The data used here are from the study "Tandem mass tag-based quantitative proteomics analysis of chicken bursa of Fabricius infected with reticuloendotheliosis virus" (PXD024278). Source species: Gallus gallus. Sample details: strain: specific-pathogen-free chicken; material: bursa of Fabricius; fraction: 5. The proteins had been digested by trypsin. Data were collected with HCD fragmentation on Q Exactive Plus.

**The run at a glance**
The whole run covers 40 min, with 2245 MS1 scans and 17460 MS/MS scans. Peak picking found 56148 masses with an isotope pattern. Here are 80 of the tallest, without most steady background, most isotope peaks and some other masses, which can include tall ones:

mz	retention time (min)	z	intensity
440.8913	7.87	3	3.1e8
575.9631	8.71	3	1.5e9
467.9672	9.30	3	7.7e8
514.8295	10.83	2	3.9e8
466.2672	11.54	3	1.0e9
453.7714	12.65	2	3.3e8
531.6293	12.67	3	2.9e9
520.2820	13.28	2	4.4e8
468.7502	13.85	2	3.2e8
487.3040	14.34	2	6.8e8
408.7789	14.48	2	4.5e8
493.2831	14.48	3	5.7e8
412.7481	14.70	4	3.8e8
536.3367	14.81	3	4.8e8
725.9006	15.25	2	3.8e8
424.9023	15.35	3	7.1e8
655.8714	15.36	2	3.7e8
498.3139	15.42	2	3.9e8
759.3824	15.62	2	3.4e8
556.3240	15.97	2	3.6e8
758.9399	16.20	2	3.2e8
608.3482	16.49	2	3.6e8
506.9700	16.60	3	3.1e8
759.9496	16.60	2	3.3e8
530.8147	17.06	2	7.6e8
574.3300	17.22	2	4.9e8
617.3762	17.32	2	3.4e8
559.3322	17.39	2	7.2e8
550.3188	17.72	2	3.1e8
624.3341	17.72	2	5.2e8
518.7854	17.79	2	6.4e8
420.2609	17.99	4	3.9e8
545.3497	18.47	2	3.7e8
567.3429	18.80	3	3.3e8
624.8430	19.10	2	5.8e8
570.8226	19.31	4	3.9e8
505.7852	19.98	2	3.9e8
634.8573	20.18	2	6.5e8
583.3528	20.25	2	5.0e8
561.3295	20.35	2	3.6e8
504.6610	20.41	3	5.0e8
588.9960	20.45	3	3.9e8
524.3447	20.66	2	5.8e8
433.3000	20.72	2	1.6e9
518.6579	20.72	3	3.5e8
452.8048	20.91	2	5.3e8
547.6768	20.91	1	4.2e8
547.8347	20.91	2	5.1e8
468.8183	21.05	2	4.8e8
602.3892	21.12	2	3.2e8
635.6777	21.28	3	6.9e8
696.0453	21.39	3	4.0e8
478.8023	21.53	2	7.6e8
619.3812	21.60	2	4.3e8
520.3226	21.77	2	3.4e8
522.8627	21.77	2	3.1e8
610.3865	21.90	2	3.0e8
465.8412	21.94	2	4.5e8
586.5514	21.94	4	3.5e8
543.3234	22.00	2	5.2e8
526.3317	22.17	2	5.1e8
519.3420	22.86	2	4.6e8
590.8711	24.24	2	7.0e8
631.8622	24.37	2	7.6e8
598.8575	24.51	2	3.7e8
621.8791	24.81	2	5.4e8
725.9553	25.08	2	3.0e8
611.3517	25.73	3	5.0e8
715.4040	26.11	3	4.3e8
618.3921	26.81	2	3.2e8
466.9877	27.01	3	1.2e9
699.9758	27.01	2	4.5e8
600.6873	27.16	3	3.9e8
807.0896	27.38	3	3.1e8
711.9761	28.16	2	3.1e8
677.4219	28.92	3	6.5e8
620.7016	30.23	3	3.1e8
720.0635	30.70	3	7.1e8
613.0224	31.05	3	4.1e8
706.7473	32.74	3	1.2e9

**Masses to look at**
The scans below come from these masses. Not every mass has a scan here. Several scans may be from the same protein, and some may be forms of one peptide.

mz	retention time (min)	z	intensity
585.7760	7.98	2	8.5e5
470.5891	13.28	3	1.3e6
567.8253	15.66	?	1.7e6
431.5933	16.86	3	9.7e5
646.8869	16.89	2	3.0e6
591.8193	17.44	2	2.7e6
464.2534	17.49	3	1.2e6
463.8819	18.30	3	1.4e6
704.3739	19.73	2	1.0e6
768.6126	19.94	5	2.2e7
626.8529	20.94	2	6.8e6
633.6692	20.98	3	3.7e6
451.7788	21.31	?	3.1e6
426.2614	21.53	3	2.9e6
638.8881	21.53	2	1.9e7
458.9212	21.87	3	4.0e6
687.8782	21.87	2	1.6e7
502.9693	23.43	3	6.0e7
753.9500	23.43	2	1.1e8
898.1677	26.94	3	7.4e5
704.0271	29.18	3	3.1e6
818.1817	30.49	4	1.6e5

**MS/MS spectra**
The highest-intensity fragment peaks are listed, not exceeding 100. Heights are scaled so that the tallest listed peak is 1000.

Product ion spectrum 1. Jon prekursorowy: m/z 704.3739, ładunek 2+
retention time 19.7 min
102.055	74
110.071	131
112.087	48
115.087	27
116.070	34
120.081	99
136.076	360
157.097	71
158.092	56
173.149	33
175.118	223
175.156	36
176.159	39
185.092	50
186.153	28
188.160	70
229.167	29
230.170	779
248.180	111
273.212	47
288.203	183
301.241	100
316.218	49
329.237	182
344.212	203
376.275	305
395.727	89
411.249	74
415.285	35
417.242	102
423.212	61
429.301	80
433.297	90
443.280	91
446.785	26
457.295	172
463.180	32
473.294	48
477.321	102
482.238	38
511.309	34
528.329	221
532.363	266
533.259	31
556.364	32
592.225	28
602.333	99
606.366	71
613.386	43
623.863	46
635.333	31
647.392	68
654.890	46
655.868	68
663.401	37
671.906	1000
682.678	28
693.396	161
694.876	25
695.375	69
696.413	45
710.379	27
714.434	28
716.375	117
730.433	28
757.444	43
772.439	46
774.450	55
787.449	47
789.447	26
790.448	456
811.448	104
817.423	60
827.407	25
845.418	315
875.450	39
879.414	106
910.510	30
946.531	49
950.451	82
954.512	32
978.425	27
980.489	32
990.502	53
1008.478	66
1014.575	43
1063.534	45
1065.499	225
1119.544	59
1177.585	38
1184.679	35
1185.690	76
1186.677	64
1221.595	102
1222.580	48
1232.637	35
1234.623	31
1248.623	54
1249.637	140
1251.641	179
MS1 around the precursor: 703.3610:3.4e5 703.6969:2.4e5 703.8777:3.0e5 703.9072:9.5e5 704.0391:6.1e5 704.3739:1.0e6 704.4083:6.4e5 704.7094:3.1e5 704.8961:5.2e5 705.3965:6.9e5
Explained peaks: y1 +R 175.118, y2 +L 288.203, y3 +E 417.242, y7 879.414, y8 +A 950.451, y9 +L 1063.534, b1 +(+229.16)-N 344.212, b2 +L 457.295, b3 +A 528.329, b7 990.502, b8 +E 1119.544, b9 +L 1232.637, y1-NH3 158.092, b3-NH3 511.309, a1 316.218, a2 429.301, precursor-H2O++ 694.876, int PYSD 463.180, int PYSDE 592.225, E immonium 102.055, R-NH3 immonium 112.087, Y immonium 136.076, whole tag 230.170, precursor-H2O++ iso1 695.375
Top hit: (+229.16)-NLAPYSDELR at M+1
How sure: 0.90
Source protein: Apolipoprotein A-I (APOA1, P08250)

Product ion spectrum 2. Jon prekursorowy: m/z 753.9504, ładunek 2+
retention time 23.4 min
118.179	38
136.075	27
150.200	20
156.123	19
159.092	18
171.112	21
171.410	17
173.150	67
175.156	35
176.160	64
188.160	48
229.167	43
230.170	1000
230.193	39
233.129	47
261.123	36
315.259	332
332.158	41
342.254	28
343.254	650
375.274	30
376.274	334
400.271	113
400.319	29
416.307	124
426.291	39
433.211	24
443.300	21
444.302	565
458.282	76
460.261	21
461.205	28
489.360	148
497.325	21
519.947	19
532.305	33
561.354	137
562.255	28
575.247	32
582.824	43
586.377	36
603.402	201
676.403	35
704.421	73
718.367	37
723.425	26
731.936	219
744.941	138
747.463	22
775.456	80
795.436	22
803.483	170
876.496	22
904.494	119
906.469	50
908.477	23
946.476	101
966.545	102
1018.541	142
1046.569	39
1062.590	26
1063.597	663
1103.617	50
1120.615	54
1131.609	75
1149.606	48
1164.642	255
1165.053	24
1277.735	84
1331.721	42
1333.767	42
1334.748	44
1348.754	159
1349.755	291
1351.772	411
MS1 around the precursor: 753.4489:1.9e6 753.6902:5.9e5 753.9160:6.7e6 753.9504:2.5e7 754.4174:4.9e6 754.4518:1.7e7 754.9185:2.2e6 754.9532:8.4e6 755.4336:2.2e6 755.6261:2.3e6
Explained peaks: y1 +K(+229.16) 376.274, y2 +L 489.360, y3 +N 603.402, y5 +AE 803.483, y6 +Y 966.545, y7 +P 1063.597, y7++ 532.305, y8 +T 1164.642, y8++ 582.824, b1 +(+229.16)-L 343.254, b2 +T 444.302, b4 +PY 704.421, b5 +A 775.456, b6 +E 904.494, b7 +N 1018.541, b8 +L 1131.609, y3-NH3 586.377, y7-NH3 1046.569, b2-H2O 426.291, a1 315.259, a2 416.307, a5 747.463, a6 876.496, precursor-H2O++ 744.941, int PY-CO 233.129, int PY 261.123, int PYA 332.158, int TPYA 433.211, int PYAE 461.205, int PYAEN 575.247, Y immonium 136.075, whole tag 230.170
Top hit: (+229.16)-LTPYAENLK(+229.16)
How sure: 0.99
Source protein: Apolipoprotein A-I (APOA1, P08250)

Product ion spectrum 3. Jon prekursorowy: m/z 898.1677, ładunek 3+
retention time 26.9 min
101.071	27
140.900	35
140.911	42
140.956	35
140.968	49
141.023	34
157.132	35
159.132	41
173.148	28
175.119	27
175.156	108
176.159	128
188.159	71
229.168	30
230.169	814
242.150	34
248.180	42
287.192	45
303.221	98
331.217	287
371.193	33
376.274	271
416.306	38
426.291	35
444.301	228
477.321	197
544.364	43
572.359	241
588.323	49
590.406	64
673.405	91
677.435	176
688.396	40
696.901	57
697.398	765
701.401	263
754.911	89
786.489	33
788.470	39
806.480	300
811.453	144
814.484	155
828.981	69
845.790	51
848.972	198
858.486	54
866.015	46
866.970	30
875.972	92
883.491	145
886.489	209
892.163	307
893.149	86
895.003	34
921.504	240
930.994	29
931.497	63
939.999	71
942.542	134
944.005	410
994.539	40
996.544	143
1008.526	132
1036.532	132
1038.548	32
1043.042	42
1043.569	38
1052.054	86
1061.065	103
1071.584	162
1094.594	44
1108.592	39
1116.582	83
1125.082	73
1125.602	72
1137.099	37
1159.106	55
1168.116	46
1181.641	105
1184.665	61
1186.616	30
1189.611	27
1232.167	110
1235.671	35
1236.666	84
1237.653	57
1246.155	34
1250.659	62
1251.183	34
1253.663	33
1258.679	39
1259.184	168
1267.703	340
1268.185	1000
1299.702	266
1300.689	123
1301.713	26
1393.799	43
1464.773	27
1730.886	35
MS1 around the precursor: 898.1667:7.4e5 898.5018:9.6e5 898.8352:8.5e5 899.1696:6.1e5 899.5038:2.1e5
Explained peaks: y1 +K(+229.16) 376.274, y2 +T 477.321, y3 +L 590.406, y4 +S 677.435, y5 +E 806.480, y6 +D 921.504, y7 +D 1036.532, y8 +K(+229.16) 1393.799, y8++ 697.398, y9++ +D 754.911, y10++ +L 811.453, y11++ +E 875.972, y12++ +Q 939.999, y13++ +L 996.544, y14++ +E 1061.065, y16++ +LQ 1181.641, b1 +(+229.16)-T 331.217, b2 +L 444.301, b3 +Q 572.359, b4 +E 701.401, b5 +L 814.484, b6 +Q 942.542, b7 +E 1071.584, b8 +L 1184.665, b9 +D 1299.702, b10++ +K(+229.16) 828.981, b11++ +D 886.489, b12++ +D 944.005, b13++ +E 1008.526, b15++ +SL 1108.592, b16++ +T 1159.106, y3-NH3++ 287.192, y5-H2O 788.470, y8-H2O++ 688.396, y11-H2O++ 866.970, y12-H2O++ 930.994, y12-NH3++ 931.497, y15-NH3++ 1116.582, b2-H2O 426.291, b14-H2O++ 1043.042, a1 303.221, a2 416.306, a3 544.364, a4 673.405, a5 786.489, precursor-H2O+++ 892.163, int LQ 242.150, int LQE 371.193, Q immonium 101.071, whole tag 230.169
Top hit: (+229.16)-TLQELQELDK(+229.16)DDESLTK(+229.16)
How sure: 0.99
Source protein: Rho GDP dissociation inhibitor beta (ARHGDIB, F1NLT8)

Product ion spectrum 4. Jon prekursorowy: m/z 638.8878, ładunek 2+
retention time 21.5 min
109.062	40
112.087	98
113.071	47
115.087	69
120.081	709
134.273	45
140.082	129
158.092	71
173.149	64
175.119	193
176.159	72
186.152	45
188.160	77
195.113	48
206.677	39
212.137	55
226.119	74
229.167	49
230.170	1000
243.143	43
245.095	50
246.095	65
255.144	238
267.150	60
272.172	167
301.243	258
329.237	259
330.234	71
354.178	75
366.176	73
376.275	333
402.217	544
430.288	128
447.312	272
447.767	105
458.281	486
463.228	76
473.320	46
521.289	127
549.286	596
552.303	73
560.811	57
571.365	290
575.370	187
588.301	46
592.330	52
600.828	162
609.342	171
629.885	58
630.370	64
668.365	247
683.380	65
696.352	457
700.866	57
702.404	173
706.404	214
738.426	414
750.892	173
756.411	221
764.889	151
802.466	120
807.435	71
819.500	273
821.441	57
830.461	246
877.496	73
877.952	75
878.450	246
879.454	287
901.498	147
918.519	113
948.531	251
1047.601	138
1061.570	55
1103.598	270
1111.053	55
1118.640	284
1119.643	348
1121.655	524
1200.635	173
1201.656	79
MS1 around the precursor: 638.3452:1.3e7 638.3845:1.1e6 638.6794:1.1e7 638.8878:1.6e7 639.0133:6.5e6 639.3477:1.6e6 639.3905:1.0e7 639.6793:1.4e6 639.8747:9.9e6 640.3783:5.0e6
Explained peaks: y1 +K(+229.16) 376.275, y2 +A 447.312, y3 +Q 575.370, y4 +M 706.404, y5 +L 819.500, y6 +E 948.531, b1 +(+229.16)-V 329.237, b2 +E 458.281, b3 +L 571.365, b4 +M 702.404, b5 +Q 830.461, b6 +A 901.498, y5-NH3 802.466, a1 301.243, a2 430.288, precursor-H2O++ 629.885, precursor-NH3++ 630.370, whole tag 230.170
Top hit: (+229.16)-VELMQAK(+229.16)
How sure: 0.99
Source protein: Apolipoprotein A-I (APOA1, P08250)

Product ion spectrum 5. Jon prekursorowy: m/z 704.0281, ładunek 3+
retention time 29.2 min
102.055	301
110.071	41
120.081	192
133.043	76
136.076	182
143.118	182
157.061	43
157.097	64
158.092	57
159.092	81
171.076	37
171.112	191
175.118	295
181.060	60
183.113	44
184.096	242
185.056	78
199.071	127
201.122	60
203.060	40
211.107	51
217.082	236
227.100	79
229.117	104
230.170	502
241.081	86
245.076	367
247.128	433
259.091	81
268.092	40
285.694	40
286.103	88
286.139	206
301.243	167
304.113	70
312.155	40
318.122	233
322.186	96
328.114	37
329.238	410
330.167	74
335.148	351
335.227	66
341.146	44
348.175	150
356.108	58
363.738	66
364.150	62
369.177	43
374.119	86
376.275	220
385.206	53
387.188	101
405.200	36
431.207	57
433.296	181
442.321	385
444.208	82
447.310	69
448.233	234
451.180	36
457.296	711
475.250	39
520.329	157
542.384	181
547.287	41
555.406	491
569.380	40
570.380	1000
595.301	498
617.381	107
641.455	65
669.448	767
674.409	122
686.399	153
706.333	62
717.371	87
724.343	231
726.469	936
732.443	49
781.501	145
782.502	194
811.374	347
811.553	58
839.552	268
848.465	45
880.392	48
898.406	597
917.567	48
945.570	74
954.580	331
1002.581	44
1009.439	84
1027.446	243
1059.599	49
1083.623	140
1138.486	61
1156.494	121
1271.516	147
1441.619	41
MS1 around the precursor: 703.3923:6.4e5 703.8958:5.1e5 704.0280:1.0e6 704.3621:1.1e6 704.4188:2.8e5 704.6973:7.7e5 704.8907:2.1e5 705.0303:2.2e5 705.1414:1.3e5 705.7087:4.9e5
Explained peaks: y1 +R 175.118, y2 +C(+57.02) 335.148, y3 +I 448.233, y4 +F 595.301, y5 +E 724.343, y6 +S 811.374, y7 +S 898.406, y8 +E 1027.446, y9 +E 1156.494, y10 +D 1271.516, y12 +GL 1441.619, b1 +(+229.16)-V 329.238, b2 +Q 457.296, b3 +L 570.380, b4 +V 669.448, b5 +G 726.469, b6 +L 839.552, b7 +D 954.580, b8 +E 1083.623, y1-NH3 158.092, y2-NH3 318.122, y3-NH3 431.207, y5-H2O 706.333, y7-H2O 880.392, y8-H2O 1009.439, y9-H2O 1138.486, a1 301.243, a3 542.384, a4 641.455, a6 811.553, int GL-CO 143.118, int VG 157.097, int GL 171.112, int ES-H2O 199.071, int LD-CO 201.122, int ES 217.082, int LD 229.117, int EE-H2O 241.081, int DE 245.076, int EE 259.091, int ESS-H2O 286.103, int GLD 286.139, int ESS 304.113, int DEE-H2O 356.108, int SEF 364.150, int DEE 374.119, int VGLD 385.206, int SSEF 451.180, E immonium 102.055, F immonium 120.081, C(cam) immonium 133.043, whole tag 230.170
Top hit: (+229.16)-VQLVGLDEESSEFIC(+57.02)R
How sure: 0.99
Source protein: DDB1- and CUL4-associated factor 7 (DCAF7, A0A8V0ZDG8)

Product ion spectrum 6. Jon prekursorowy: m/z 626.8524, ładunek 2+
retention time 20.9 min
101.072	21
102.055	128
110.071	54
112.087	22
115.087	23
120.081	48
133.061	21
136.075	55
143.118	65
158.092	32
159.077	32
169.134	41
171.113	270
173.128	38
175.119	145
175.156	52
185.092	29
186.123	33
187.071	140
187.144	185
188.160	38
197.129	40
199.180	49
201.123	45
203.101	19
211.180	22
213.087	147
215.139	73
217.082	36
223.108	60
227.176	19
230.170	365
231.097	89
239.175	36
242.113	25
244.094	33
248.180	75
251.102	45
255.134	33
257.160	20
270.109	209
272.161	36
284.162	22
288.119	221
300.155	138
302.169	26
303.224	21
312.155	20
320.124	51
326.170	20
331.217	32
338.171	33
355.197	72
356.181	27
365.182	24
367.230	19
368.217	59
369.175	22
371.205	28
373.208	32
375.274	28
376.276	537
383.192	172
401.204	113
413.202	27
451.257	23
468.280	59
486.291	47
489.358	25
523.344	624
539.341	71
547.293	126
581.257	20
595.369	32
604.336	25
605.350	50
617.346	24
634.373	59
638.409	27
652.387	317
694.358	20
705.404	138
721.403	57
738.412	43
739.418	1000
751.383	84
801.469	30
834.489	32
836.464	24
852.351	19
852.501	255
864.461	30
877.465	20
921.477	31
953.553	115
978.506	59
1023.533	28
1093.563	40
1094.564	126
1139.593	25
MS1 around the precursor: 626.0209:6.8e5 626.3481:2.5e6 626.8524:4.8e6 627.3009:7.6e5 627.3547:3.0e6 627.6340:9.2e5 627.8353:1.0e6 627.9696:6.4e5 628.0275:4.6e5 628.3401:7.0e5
Explained peaks: y1 +K(+229.16) 376.276, y2 +F 523.344, y3 +E 652.387, y4 +S 739.418, y5 +L 852.501, y6 +T 953.553, b2 +LG 171.113, b3 +E 300.155, b4 +T 401.204, y3-H2O 634.373, y4-H2O 721.403, y5-H2O 834.489, b4-H2O 383.192, a2 143.118, a3 272.161, a4 373.208, int GE-CO 159.077, int LS-CO 173.128, int GE 187.071, int TL-CO 187.144, int TL-H2O 197.129, int LS 201.123, int ET-CO 203.101, int ET-H2O 213.087, int TL 215.139, int SE 217.082, int ET 231.097, int GET-H2O 270.109, int TLS-H2O 284.162, int GET 288.119, int TLS 302.169, E immonium 102.055, F immonium 120.081, whole tag 230.170
Top hit: LGETLSEFK(+229.16)
How sure: 0.99
Source protein: Ubiquitin carboxyl-terminal hydrolase (UCHL5, A0A8V0YGG7)

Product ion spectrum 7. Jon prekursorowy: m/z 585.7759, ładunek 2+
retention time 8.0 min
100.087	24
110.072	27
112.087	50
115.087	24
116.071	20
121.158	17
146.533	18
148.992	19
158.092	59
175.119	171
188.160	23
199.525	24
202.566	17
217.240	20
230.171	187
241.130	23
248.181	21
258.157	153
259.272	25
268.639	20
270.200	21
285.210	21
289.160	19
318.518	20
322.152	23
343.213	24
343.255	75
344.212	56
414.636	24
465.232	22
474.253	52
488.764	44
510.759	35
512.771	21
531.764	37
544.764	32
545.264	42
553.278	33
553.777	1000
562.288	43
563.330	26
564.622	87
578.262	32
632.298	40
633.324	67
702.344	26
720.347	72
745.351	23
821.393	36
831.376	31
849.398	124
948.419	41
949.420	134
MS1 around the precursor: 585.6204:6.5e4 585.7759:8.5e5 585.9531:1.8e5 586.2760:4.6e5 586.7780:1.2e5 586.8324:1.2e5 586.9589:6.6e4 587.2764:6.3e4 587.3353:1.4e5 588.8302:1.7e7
Explained peaks: y1 +R 175.119, y2 +M(+15.99) 322.152, b1 +(+229.16)-N 344.212, b3 +MS 562.288, b4 +A 633.324, b5 +S 720.347, b6 +E 849.398, y1-NH3 158.092, y2-CH4SO 258.157, y6-CH4SO 632.298, b3-NH3 545.264, b5-H2O 702.344, b6-H2O 831.376, precursor-CH4SO++ 553.777, R-NH3 immonium 112.087, whole tag 230.171
Top hit: (+229.16)-NMSASEM(+15.99)R
How sure: 0.99
Source protein: Spastin (SPAST, Q5ZK92)

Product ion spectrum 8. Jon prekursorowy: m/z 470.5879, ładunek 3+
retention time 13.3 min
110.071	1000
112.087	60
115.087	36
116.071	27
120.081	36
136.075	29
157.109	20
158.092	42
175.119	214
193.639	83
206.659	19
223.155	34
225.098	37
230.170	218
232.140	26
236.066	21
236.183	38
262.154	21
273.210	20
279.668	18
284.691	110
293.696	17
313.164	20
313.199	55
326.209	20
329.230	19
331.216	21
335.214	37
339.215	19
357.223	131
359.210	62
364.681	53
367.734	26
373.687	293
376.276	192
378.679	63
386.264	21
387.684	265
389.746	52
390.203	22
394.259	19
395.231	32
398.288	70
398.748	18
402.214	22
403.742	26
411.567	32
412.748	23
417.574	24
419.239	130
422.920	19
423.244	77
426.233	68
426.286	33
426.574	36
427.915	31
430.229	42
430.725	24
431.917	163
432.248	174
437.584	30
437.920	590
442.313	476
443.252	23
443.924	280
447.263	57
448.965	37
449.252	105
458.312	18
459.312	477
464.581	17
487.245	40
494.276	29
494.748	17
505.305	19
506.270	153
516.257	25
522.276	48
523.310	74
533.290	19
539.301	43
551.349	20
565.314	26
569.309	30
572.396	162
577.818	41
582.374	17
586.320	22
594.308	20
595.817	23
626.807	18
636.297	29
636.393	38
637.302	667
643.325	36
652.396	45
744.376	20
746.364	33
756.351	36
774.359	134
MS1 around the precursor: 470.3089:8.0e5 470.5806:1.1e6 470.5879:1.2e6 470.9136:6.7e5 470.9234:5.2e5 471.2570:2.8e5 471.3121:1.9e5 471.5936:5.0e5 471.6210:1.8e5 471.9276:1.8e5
Explained peaks: y1 +K(+229.16) 376.276, y2 +M(+15.99) 523.310, y3 +L 636.393, b1 +(+229.16)-E 359.210, b2 +Y 522.276, b3 +D 637.302, b4 +H 774.359, b4++ 387.684, y2-CH4SO 459.312, y3-CH4SO 572.396, b4-H2O 756.351, b4-H2O++ 378.679, a1 331.216, a2 494.276, a4 746.364, precursor-CH4SO+++ 449.252, precursor-H2O+++ 464.581, H immonium 110.071, Y immonium 136.075, whole tag 230.170
Top hit: (+229.16)-EYDHLM(+15.99)K(+229.16)
How sure: 0.99
Source protein: Endoplasmic reticulum transmembrane protein (BCAP29, E1C310)

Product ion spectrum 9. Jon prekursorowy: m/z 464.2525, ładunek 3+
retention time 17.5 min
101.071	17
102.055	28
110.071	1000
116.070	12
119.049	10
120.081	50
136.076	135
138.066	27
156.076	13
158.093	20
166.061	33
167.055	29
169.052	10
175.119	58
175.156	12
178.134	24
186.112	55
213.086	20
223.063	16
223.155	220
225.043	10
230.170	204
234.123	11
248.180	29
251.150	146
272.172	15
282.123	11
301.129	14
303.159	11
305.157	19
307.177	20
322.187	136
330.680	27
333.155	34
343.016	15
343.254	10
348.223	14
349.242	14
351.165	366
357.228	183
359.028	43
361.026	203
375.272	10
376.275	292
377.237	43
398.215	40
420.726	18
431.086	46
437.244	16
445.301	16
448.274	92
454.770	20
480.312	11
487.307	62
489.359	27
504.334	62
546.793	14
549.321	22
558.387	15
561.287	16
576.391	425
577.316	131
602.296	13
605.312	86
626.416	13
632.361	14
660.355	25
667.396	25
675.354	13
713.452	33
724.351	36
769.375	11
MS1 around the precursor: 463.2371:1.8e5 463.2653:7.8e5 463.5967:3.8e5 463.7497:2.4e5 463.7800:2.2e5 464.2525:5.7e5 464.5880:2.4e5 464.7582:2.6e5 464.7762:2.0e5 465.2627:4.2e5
Explained peaks: y1 +K(+229.16) 376.275, y2 +Q 504.334, y3 +Y 667.396, b1 +(+229.16)-F 377.237, b2 +A 448.274, b3 +E 577.316, b4 +M(+15.99) 724.351, y2-NH3 487.307, b4-CH4SO 660.355, a1 349.242, a3 549.321, Q immonium 101.071, E immonium 102.055, F immonium 120.081, Y immonium 136.076, whole tag 230.170
Top hit: (+229.16)-FAEM(+15.99)YQK(+229.16)
How sure: 0.99
Source protein: Annexin (ANXA7, A0A8V0ZHE1)

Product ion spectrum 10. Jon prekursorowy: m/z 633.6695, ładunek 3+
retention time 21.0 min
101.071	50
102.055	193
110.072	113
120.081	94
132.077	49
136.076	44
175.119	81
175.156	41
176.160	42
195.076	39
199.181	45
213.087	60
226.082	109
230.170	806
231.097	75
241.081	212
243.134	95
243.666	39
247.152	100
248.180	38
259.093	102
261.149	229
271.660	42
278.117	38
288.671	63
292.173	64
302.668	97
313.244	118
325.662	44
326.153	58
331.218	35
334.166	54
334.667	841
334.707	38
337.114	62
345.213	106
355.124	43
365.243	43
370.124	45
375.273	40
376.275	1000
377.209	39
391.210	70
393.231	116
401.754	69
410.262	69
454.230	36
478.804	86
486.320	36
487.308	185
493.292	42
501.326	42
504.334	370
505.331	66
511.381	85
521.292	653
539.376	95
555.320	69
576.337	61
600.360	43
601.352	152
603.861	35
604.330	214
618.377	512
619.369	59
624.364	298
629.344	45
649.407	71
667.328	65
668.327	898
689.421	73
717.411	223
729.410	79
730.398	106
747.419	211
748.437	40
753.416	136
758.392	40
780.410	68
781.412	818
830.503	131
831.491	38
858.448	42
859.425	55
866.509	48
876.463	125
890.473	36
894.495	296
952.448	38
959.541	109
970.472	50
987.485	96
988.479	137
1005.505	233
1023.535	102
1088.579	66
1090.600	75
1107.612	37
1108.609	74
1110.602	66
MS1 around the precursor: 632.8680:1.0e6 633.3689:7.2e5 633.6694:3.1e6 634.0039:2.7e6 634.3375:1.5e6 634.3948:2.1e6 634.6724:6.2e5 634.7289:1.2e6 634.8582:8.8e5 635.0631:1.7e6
Explained peaks: y1 +K(+229.16) 376.275, y2 +Q 504.334, y3 +N 618.377, y4 +E 747.419, y5 +E 876.463, y6 +E 1005.505, b1 +(+229.16)-Y 393.231, b2 +Q 521.292, b3 +M(+15.99) 668.327, b4 +L 781.412, b5 +I 894.495, b6 +E 1023.535, y2-H2O 486.320, y2-NH3 487.308, y3-NH3 601.352, y4-H2O 729.410, y4-NH3 730.398, y5-H2O 858.448, y6-H2O 987.485, y6-NH3 988.479, b3-CH4SO 604.330, b4-CH4SO 717.411, b6-CH4SO 959.541, b7-CH4SO 1088.579, a2 493.292, a4 753.416, int EE-CO 231.097, int EE-H2O 241.081, int IE 243.134, int EE 259.093, Q immonium 101.071, E immonium 102.055, Y immonium 136.076, whole tag 230.170
Top hit: (+229.16)-YQM(+15.99)LIEEENQK(+229.16)
How sure: 0.99
Source protein: Ubiquitin carboxyl-terminal hydrolase (UCHL5, A0A8V0YGG7)

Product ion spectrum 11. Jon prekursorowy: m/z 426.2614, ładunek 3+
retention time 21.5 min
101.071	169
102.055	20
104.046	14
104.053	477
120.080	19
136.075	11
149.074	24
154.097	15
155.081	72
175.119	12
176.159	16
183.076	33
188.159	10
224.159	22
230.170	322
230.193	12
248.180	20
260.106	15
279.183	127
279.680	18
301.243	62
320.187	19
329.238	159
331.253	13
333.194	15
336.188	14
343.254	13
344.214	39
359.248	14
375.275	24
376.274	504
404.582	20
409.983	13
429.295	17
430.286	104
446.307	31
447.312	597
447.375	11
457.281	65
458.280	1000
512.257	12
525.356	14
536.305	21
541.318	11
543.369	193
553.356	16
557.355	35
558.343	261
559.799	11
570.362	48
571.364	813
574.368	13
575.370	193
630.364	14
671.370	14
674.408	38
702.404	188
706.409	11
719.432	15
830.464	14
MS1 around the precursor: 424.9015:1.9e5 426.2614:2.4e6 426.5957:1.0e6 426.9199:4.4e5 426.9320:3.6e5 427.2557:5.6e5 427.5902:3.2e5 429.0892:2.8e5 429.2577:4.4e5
The same neutral mass as scan 4, at another charge and at about the same time. Shared peaks include scan 4's b2, b3, b4, b5, y1, y2, y3 and y4.
Explained peaks: y1 +K(+229.16) 376.274, y2 +A 447.312, y2++ 224.159, y3 +Q 575.370, y4 +M 706.409, b1 +(+229.16)-V 329.238, b2 +E 458.280, b3 +L 571.364, b4 +M 702.404, b5 +Q 830.464, y1-NH3 359.248, y3-H2O 557.355, y3-NH3 558.343, b3-H2O 553.356, a1 301.243, a2 430.286, a3 543.369, a4 674.408, int MQ 260.106, Q immonium 101.071, E immonium 102.055, M immonium 104.053, whole tag 230.170
Top hit: (+229.16)-VELMQAK(+229.16)
How sure: 0.99
Source protein: Apolipoprotein A-I (APOA1, P08250)

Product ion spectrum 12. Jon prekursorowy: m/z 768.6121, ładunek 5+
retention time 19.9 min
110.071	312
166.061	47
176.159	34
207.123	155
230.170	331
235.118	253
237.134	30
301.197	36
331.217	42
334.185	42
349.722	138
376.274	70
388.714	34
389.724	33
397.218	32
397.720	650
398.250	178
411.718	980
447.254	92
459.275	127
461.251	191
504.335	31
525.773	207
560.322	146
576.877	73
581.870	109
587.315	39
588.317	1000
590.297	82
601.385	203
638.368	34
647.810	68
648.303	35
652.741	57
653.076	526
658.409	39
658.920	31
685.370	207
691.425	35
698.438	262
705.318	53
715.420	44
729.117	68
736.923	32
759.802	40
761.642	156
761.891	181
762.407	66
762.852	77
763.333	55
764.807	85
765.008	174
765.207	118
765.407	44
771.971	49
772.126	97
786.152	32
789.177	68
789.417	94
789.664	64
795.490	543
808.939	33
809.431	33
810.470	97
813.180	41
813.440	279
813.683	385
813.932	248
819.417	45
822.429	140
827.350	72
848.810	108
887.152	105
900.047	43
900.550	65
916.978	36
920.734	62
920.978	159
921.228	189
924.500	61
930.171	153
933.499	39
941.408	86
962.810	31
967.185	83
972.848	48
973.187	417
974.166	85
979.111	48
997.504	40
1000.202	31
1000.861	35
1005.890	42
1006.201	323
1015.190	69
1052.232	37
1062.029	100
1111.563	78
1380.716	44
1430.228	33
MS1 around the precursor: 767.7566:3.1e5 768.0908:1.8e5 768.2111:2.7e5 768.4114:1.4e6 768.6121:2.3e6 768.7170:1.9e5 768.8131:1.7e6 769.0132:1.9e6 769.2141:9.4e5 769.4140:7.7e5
Explained peaks: y1 +K(+229.16) 376.274, y2 +Q 504.335, y3 +P 601.385, y3++ 301.197, y4 +P 698.438, y4++ 349.722, y5 +P 795.490, y5++ 398.250, y6++ +K(+229.16) 576.877, y7++ +Y 658.409, y9++ +LN 771.971, y11++ +GK(+229.16) 979.111, y11+++ 653.076, y12+++ +D 691.425, y13+++ +L 729.117, y14+++ +E 772.126, y15+++ +D 810.470, y16+++ +D 848.810, y17+++ +D 887.152, y18+++ +E 930.171, y19+++ +E 973.187, y20+++ +V 1006.201, b1 +(+229.16)-T 331.217, b2 +Q 459.275, b3 +E 588.317, b4 +P 685.370, b5 +H 822.429, b5++ 411.718, b6++ +V 461.251, b7++ +E 525.773, b8++ +E 590.297, b9++ +D 647.810, b10++ +D 705.318, b12++ +DE 827.350, b14++ +LD 941.408, b20+++ 1015.190, a3 560.322, precursor-H2O^5 764.807, precursor-NH3^5 765.008, int PH-CO 207.123, int PH 235.118, int HV 237.134, int PHV 334.185, H immonium 110.071, whole tag 230.170, precursor-NH3^5 iso1 765.207, precursor-NH3^5 iso2 765.407
Top hit: (+229.16)-TQEPHVEEDDDELDGK(+229.16)LNYK(+229.16)PPPQK(+229.16) at M+1
How sure: 0.99
Source protein: Rho GDP dissociation inhibitor beta (ARHGDIB, F1NLT8)

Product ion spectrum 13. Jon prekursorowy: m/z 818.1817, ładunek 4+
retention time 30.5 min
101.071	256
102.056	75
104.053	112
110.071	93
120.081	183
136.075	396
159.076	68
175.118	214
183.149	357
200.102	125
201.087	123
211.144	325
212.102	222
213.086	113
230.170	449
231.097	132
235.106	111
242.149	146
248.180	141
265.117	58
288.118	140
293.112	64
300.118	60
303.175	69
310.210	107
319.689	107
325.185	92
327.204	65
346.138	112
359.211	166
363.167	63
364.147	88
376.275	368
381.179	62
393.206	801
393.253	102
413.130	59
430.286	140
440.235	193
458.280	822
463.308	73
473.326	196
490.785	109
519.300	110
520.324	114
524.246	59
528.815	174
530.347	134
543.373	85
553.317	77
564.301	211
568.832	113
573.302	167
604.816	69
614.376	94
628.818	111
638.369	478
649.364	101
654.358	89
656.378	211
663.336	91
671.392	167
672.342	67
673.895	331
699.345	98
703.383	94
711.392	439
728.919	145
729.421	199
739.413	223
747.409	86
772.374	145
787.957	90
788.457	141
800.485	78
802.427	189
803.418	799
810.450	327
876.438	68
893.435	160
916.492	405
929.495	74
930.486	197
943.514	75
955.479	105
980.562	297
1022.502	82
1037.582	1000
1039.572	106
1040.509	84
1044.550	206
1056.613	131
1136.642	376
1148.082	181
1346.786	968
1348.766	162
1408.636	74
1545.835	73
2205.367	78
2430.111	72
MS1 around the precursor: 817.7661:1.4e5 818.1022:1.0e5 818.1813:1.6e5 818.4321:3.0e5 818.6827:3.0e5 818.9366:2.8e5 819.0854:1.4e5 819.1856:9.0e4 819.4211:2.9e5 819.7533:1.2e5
Explained peaks: y1 +R 175.118, y2 +Q 303.175, y3 +H 440.235, y4 +L 553.317, y5 +T 654.358, y6 +G 711.392, y7 +V 810.450, y9 +GI 980.562, y9++ 490.785, y10 +G 1037.582, y10++ 519.300, y11 +V 1136.642, y11++ 568.832, y13 +PL 1346.786, y13++ 673.895, b1 +(+229.16)-E 359.211, b2 +V 458.280, b4 +PT 656.378, b5 +M(+15.99) 803.418, b6 +L 916.492, b7 +Q 1044.550, y14-H2O++ 728.919, y14-NH3++ 729.421, b4-H2O 638.369, b5-CH4SO 739.413, a2 430.286, int SA 159.076, int PL-CO 183.149, int AQ 200.102, int AE 201.087, int PL 211.144, int TE-H2O 213.086, int TE 231.097, int YA 235.106, int LQ 242.149, int EY-CO 265.117, int ESA 288.118, int EY 293.112, int PLV 310.210, int LVGG 327.204, int AEY-H2O 346.138, int YAQ 363.167, int AEY 364.147, Q immonium 101.071, E immonium 102.056, M immonium 104.053, H immonium 110.071, Y immonium 136.075, whole tag 230.170
Top hit: (+229.16)-EVPTM(+15.99)LQTESAEYAQPLVGGIVGTLHQR
How sure: 0.99
Source protein: Discoidin, CUB and LCCL domain-containing protein 2 (DCBLD2, A0A8V0XUH7)

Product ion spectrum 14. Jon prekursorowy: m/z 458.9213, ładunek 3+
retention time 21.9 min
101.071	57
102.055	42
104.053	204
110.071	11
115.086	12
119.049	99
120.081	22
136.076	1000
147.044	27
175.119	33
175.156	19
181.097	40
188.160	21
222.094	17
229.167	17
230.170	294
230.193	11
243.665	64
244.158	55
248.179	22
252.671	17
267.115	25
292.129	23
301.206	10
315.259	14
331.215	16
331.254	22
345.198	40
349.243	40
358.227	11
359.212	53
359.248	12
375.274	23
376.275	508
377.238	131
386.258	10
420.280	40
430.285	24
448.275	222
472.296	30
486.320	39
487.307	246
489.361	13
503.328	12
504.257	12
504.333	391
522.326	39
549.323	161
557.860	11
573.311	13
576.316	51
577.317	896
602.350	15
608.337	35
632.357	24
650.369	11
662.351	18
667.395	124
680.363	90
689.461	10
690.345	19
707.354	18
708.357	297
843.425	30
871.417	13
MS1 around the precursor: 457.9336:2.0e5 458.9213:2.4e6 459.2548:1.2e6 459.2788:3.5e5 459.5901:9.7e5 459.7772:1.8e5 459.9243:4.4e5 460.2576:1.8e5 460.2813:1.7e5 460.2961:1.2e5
Compared with scan 9, this peptide measures about 15.99 Da lighter. The peaks in common include scan 9's b1, b2, b3, y1, y2 and y3. Shifted by that mass: scan 9's b4 to 708.357.
Explained peaks: y1 +K(+229.16) 376.275, y2 +Q 504.333, y2++ 252.671, y3 +Y 667.395, b1 +(+229.16)-F 377.238, b2 +A 448.275, b3 +E 577.317, b4 +M 708.357, b5 +Y 871.417, y1-NH3 359.248, y2-H2O 486.320, y2-NH3 487.307, y2-NH3++ 244.158, y3-NH3 650.369, b4-H2O 690.345, a1 349.243, a2 420.280, a3 549.323, a4 680.363, a5 843.425, int YQ 292.129, Q immonium 101.071, E immonium 102.055, M immonium 104.053, F immonium 120.081, Y immonium 136.076, whole tag 230.170
Top hit: (+229.16)-FAEMYQK(+229.16)
How sure: 0.99
Source protein: Annexin (ANXA7, A0A8V0ZHE1)

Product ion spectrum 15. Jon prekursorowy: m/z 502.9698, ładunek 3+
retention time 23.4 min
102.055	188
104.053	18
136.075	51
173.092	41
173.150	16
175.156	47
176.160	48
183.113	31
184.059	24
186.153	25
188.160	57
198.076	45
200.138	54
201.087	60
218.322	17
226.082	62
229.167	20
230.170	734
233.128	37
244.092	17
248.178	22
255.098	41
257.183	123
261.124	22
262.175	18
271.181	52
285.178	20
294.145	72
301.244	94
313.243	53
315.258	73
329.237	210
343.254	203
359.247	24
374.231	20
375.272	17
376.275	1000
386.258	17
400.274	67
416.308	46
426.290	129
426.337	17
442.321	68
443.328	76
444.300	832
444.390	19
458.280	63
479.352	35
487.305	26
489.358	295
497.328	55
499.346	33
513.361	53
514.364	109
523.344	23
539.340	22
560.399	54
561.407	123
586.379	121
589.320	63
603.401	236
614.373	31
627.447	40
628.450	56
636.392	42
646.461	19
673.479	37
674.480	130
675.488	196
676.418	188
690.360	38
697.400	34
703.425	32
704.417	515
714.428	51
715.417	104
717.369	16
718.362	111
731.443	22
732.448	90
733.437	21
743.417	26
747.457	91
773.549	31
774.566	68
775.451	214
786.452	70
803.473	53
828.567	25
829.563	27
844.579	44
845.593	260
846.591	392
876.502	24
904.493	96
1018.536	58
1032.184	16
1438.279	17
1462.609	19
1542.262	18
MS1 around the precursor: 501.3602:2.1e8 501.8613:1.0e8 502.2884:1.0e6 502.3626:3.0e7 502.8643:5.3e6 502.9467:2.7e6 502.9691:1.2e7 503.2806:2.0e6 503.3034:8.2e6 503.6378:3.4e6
The same neutral mass as scan 2, at another charge and at about the same time. Shared peaks include that scan's b4, b5, b6, b7, y1, y2, y3 and y5.
Explained peaks: y1 +K(+229.16) 376.275, y2 +L 489.358, y3 +N 603.401, y4 +E 732.448, y5 +A 803.473, b1 +(+229.16)-L 343.254, b2 +T 444.300, b4 +PY 704.417, b5 +A 775.451, b6 +E 904.493, b7 +N 1018.536, y1-NH3 359.247, y3-NH3 586.379, y4-H2O 714.428, y4-NH3 715.417, y5-NH3 786.452, b2-H2O 426.290, b3-H2O 523.344, a1 315.258, a2 416.308, a3 513.361, a4 676.418, a5 747.457, a6 876.502, int AE-CO 173.092, int AE 201.087, int EN-H2O 226.082, int PY-CO 233.128, int EN 244.092, int PY 261.124, E immonium 102.055, Y immonium 136.075, whole tag 230.170
Top hit: (+229.16)-LTPYAENLK(+229.16)
How sure: 0.99
Source protein: Apolipoprotein A-I (APOA1, P08250)

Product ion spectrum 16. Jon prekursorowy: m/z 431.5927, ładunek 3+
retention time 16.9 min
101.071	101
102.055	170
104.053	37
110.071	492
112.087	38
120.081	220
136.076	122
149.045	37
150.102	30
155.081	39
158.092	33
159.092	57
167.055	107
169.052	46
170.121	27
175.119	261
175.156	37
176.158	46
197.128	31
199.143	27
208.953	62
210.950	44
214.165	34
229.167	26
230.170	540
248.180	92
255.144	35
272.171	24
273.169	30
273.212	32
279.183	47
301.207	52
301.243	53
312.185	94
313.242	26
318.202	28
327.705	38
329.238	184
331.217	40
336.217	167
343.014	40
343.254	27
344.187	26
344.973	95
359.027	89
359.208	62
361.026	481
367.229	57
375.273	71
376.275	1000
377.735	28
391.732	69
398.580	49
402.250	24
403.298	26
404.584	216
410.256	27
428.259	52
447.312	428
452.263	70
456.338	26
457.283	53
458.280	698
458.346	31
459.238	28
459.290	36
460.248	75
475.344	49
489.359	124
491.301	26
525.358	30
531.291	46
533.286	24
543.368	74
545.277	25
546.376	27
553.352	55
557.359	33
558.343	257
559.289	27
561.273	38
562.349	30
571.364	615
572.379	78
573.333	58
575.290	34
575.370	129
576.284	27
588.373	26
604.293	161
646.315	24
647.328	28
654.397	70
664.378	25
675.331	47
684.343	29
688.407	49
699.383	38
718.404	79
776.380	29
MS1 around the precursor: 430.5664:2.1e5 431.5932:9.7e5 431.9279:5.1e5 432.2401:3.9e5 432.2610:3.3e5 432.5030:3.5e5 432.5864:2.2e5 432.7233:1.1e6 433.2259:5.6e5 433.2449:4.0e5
Relative to scan 11, the neutral mass is about 15.99 Da heavier. Shared peaks include scan 11's b1, b2, b3, y1, y2 and y3. Moved by the same mass: scan 11's b4 to 718.404.
Explained peaks: y1 +K(+229.16) 376.275, y2 +A 447.312, y3 +Q 575.370, b1 +(+229.16)-V 329.238, b2 +E 458.280, b3 +L 571.364, b4 +M(+15.99) 718.404, y3-H2O 557.359, y3-NH3 558.343, b3-H2O 553.352, b4-CH4SO 654.397, a1 301.243, a3 543.368, Q immonium 101.071, E immonium 102.055, M immonium 104.053, whole tag 230.170
Top hit: (+229.16)-VELM(+15.99)QAK(+229.16)
How sure: 0.99
Source protein: Apolipoprotein A-I (APOA1, P08250)

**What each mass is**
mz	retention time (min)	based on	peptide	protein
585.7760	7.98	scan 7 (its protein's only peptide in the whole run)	(+229.16)-NMSASEM(+15.99)R	SPAST (rests on one peptide)
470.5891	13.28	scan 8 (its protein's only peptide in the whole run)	(+229.16)-EYDHLM(+15.99)K(+229.16)	BCAP29 (rests on one peptide)
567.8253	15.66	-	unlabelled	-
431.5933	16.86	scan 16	(+229.16)-VELM(+15.99)QAK(+229.16)	APOA1
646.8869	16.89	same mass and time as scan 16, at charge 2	(+229.16)-VELM(+15.99)QAK(+229.16)	APOA1
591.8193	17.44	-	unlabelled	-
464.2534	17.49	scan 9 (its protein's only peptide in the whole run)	(+229.16)-FAEM(+15.99)YQK(+229.16)	ANXA7 (rests on one peptide)
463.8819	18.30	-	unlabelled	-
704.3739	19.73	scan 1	(+229.16)-NLAPYSDELR at M+1	APOA1
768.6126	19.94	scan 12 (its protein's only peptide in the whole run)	(+229.16)-TQEPHVEEDDDELDGK(+229.16)LNYK(+229.16)PPPQK(+229.16) at M+1	ARHGDIB (rests on one peptide)
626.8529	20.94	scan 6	LGETLSEFK(+229.16)	UCHL5
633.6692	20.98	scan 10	(+229.16)-YQM(+15.99)LIEEENQK(+229.16)	UCHL5
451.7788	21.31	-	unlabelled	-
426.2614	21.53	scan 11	(+229.16)-VELMQAK(+229.16)	APOA1
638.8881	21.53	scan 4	(+229.16)-VELMQAK(+229.16)	APOA1
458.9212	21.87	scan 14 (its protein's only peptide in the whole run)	(+229.16)-FAEMYQK(+229.16)	ANXA7 (rests on one peptide)
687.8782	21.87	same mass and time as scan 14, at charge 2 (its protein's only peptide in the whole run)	(+229.16)-FAEMYQK(+229.16)	ANXA7 (rests on one peptide)
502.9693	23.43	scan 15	(+229.16)-LTPYAENLK(+229.16)	APOA1
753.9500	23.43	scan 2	(+229.16)-LTPYAENLK(+229.16)	APOA1
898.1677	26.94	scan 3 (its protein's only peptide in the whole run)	(+229.16)-TLQELQELDK(+229.16)DDESLTK(+229.16)	ARHGDIB (rests on one peptide)
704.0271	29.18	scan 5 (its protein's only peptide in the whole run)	(+229.16)-VQLVGLDEESSEFIC(+57.02)R	DCAF7 (rests on one peptide)
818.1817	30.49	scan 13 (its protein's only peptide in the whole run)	(+229.16)-EVPTM(+15.99)LQTESAEYAQPLVGGIVGTLHQR	DCBLD2 (rests on one peptide)

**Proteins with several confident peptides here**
- Scans 1, 2, 4, 11, 15 and 16: 3 peptides of Apolipoprotein A-I (APOA1, P08250). These scans cover residues 157-163, 185-194 and 241-249 of its 264 residues.
- Scans 3 and 12: 2 peptides of Rho GDP dissociation inhibitor beta (ARHGDIB, F1NLT8). These scans cover residues 5-46 of its 200 residues.
- Scans 6 and 10: 2 peptides of Ubiquitin carboxyl-terminal hydrolase (UCHL5, A0A8V0YGG7). These scans cover residues 121-129 and 281-291 of its 343 residues.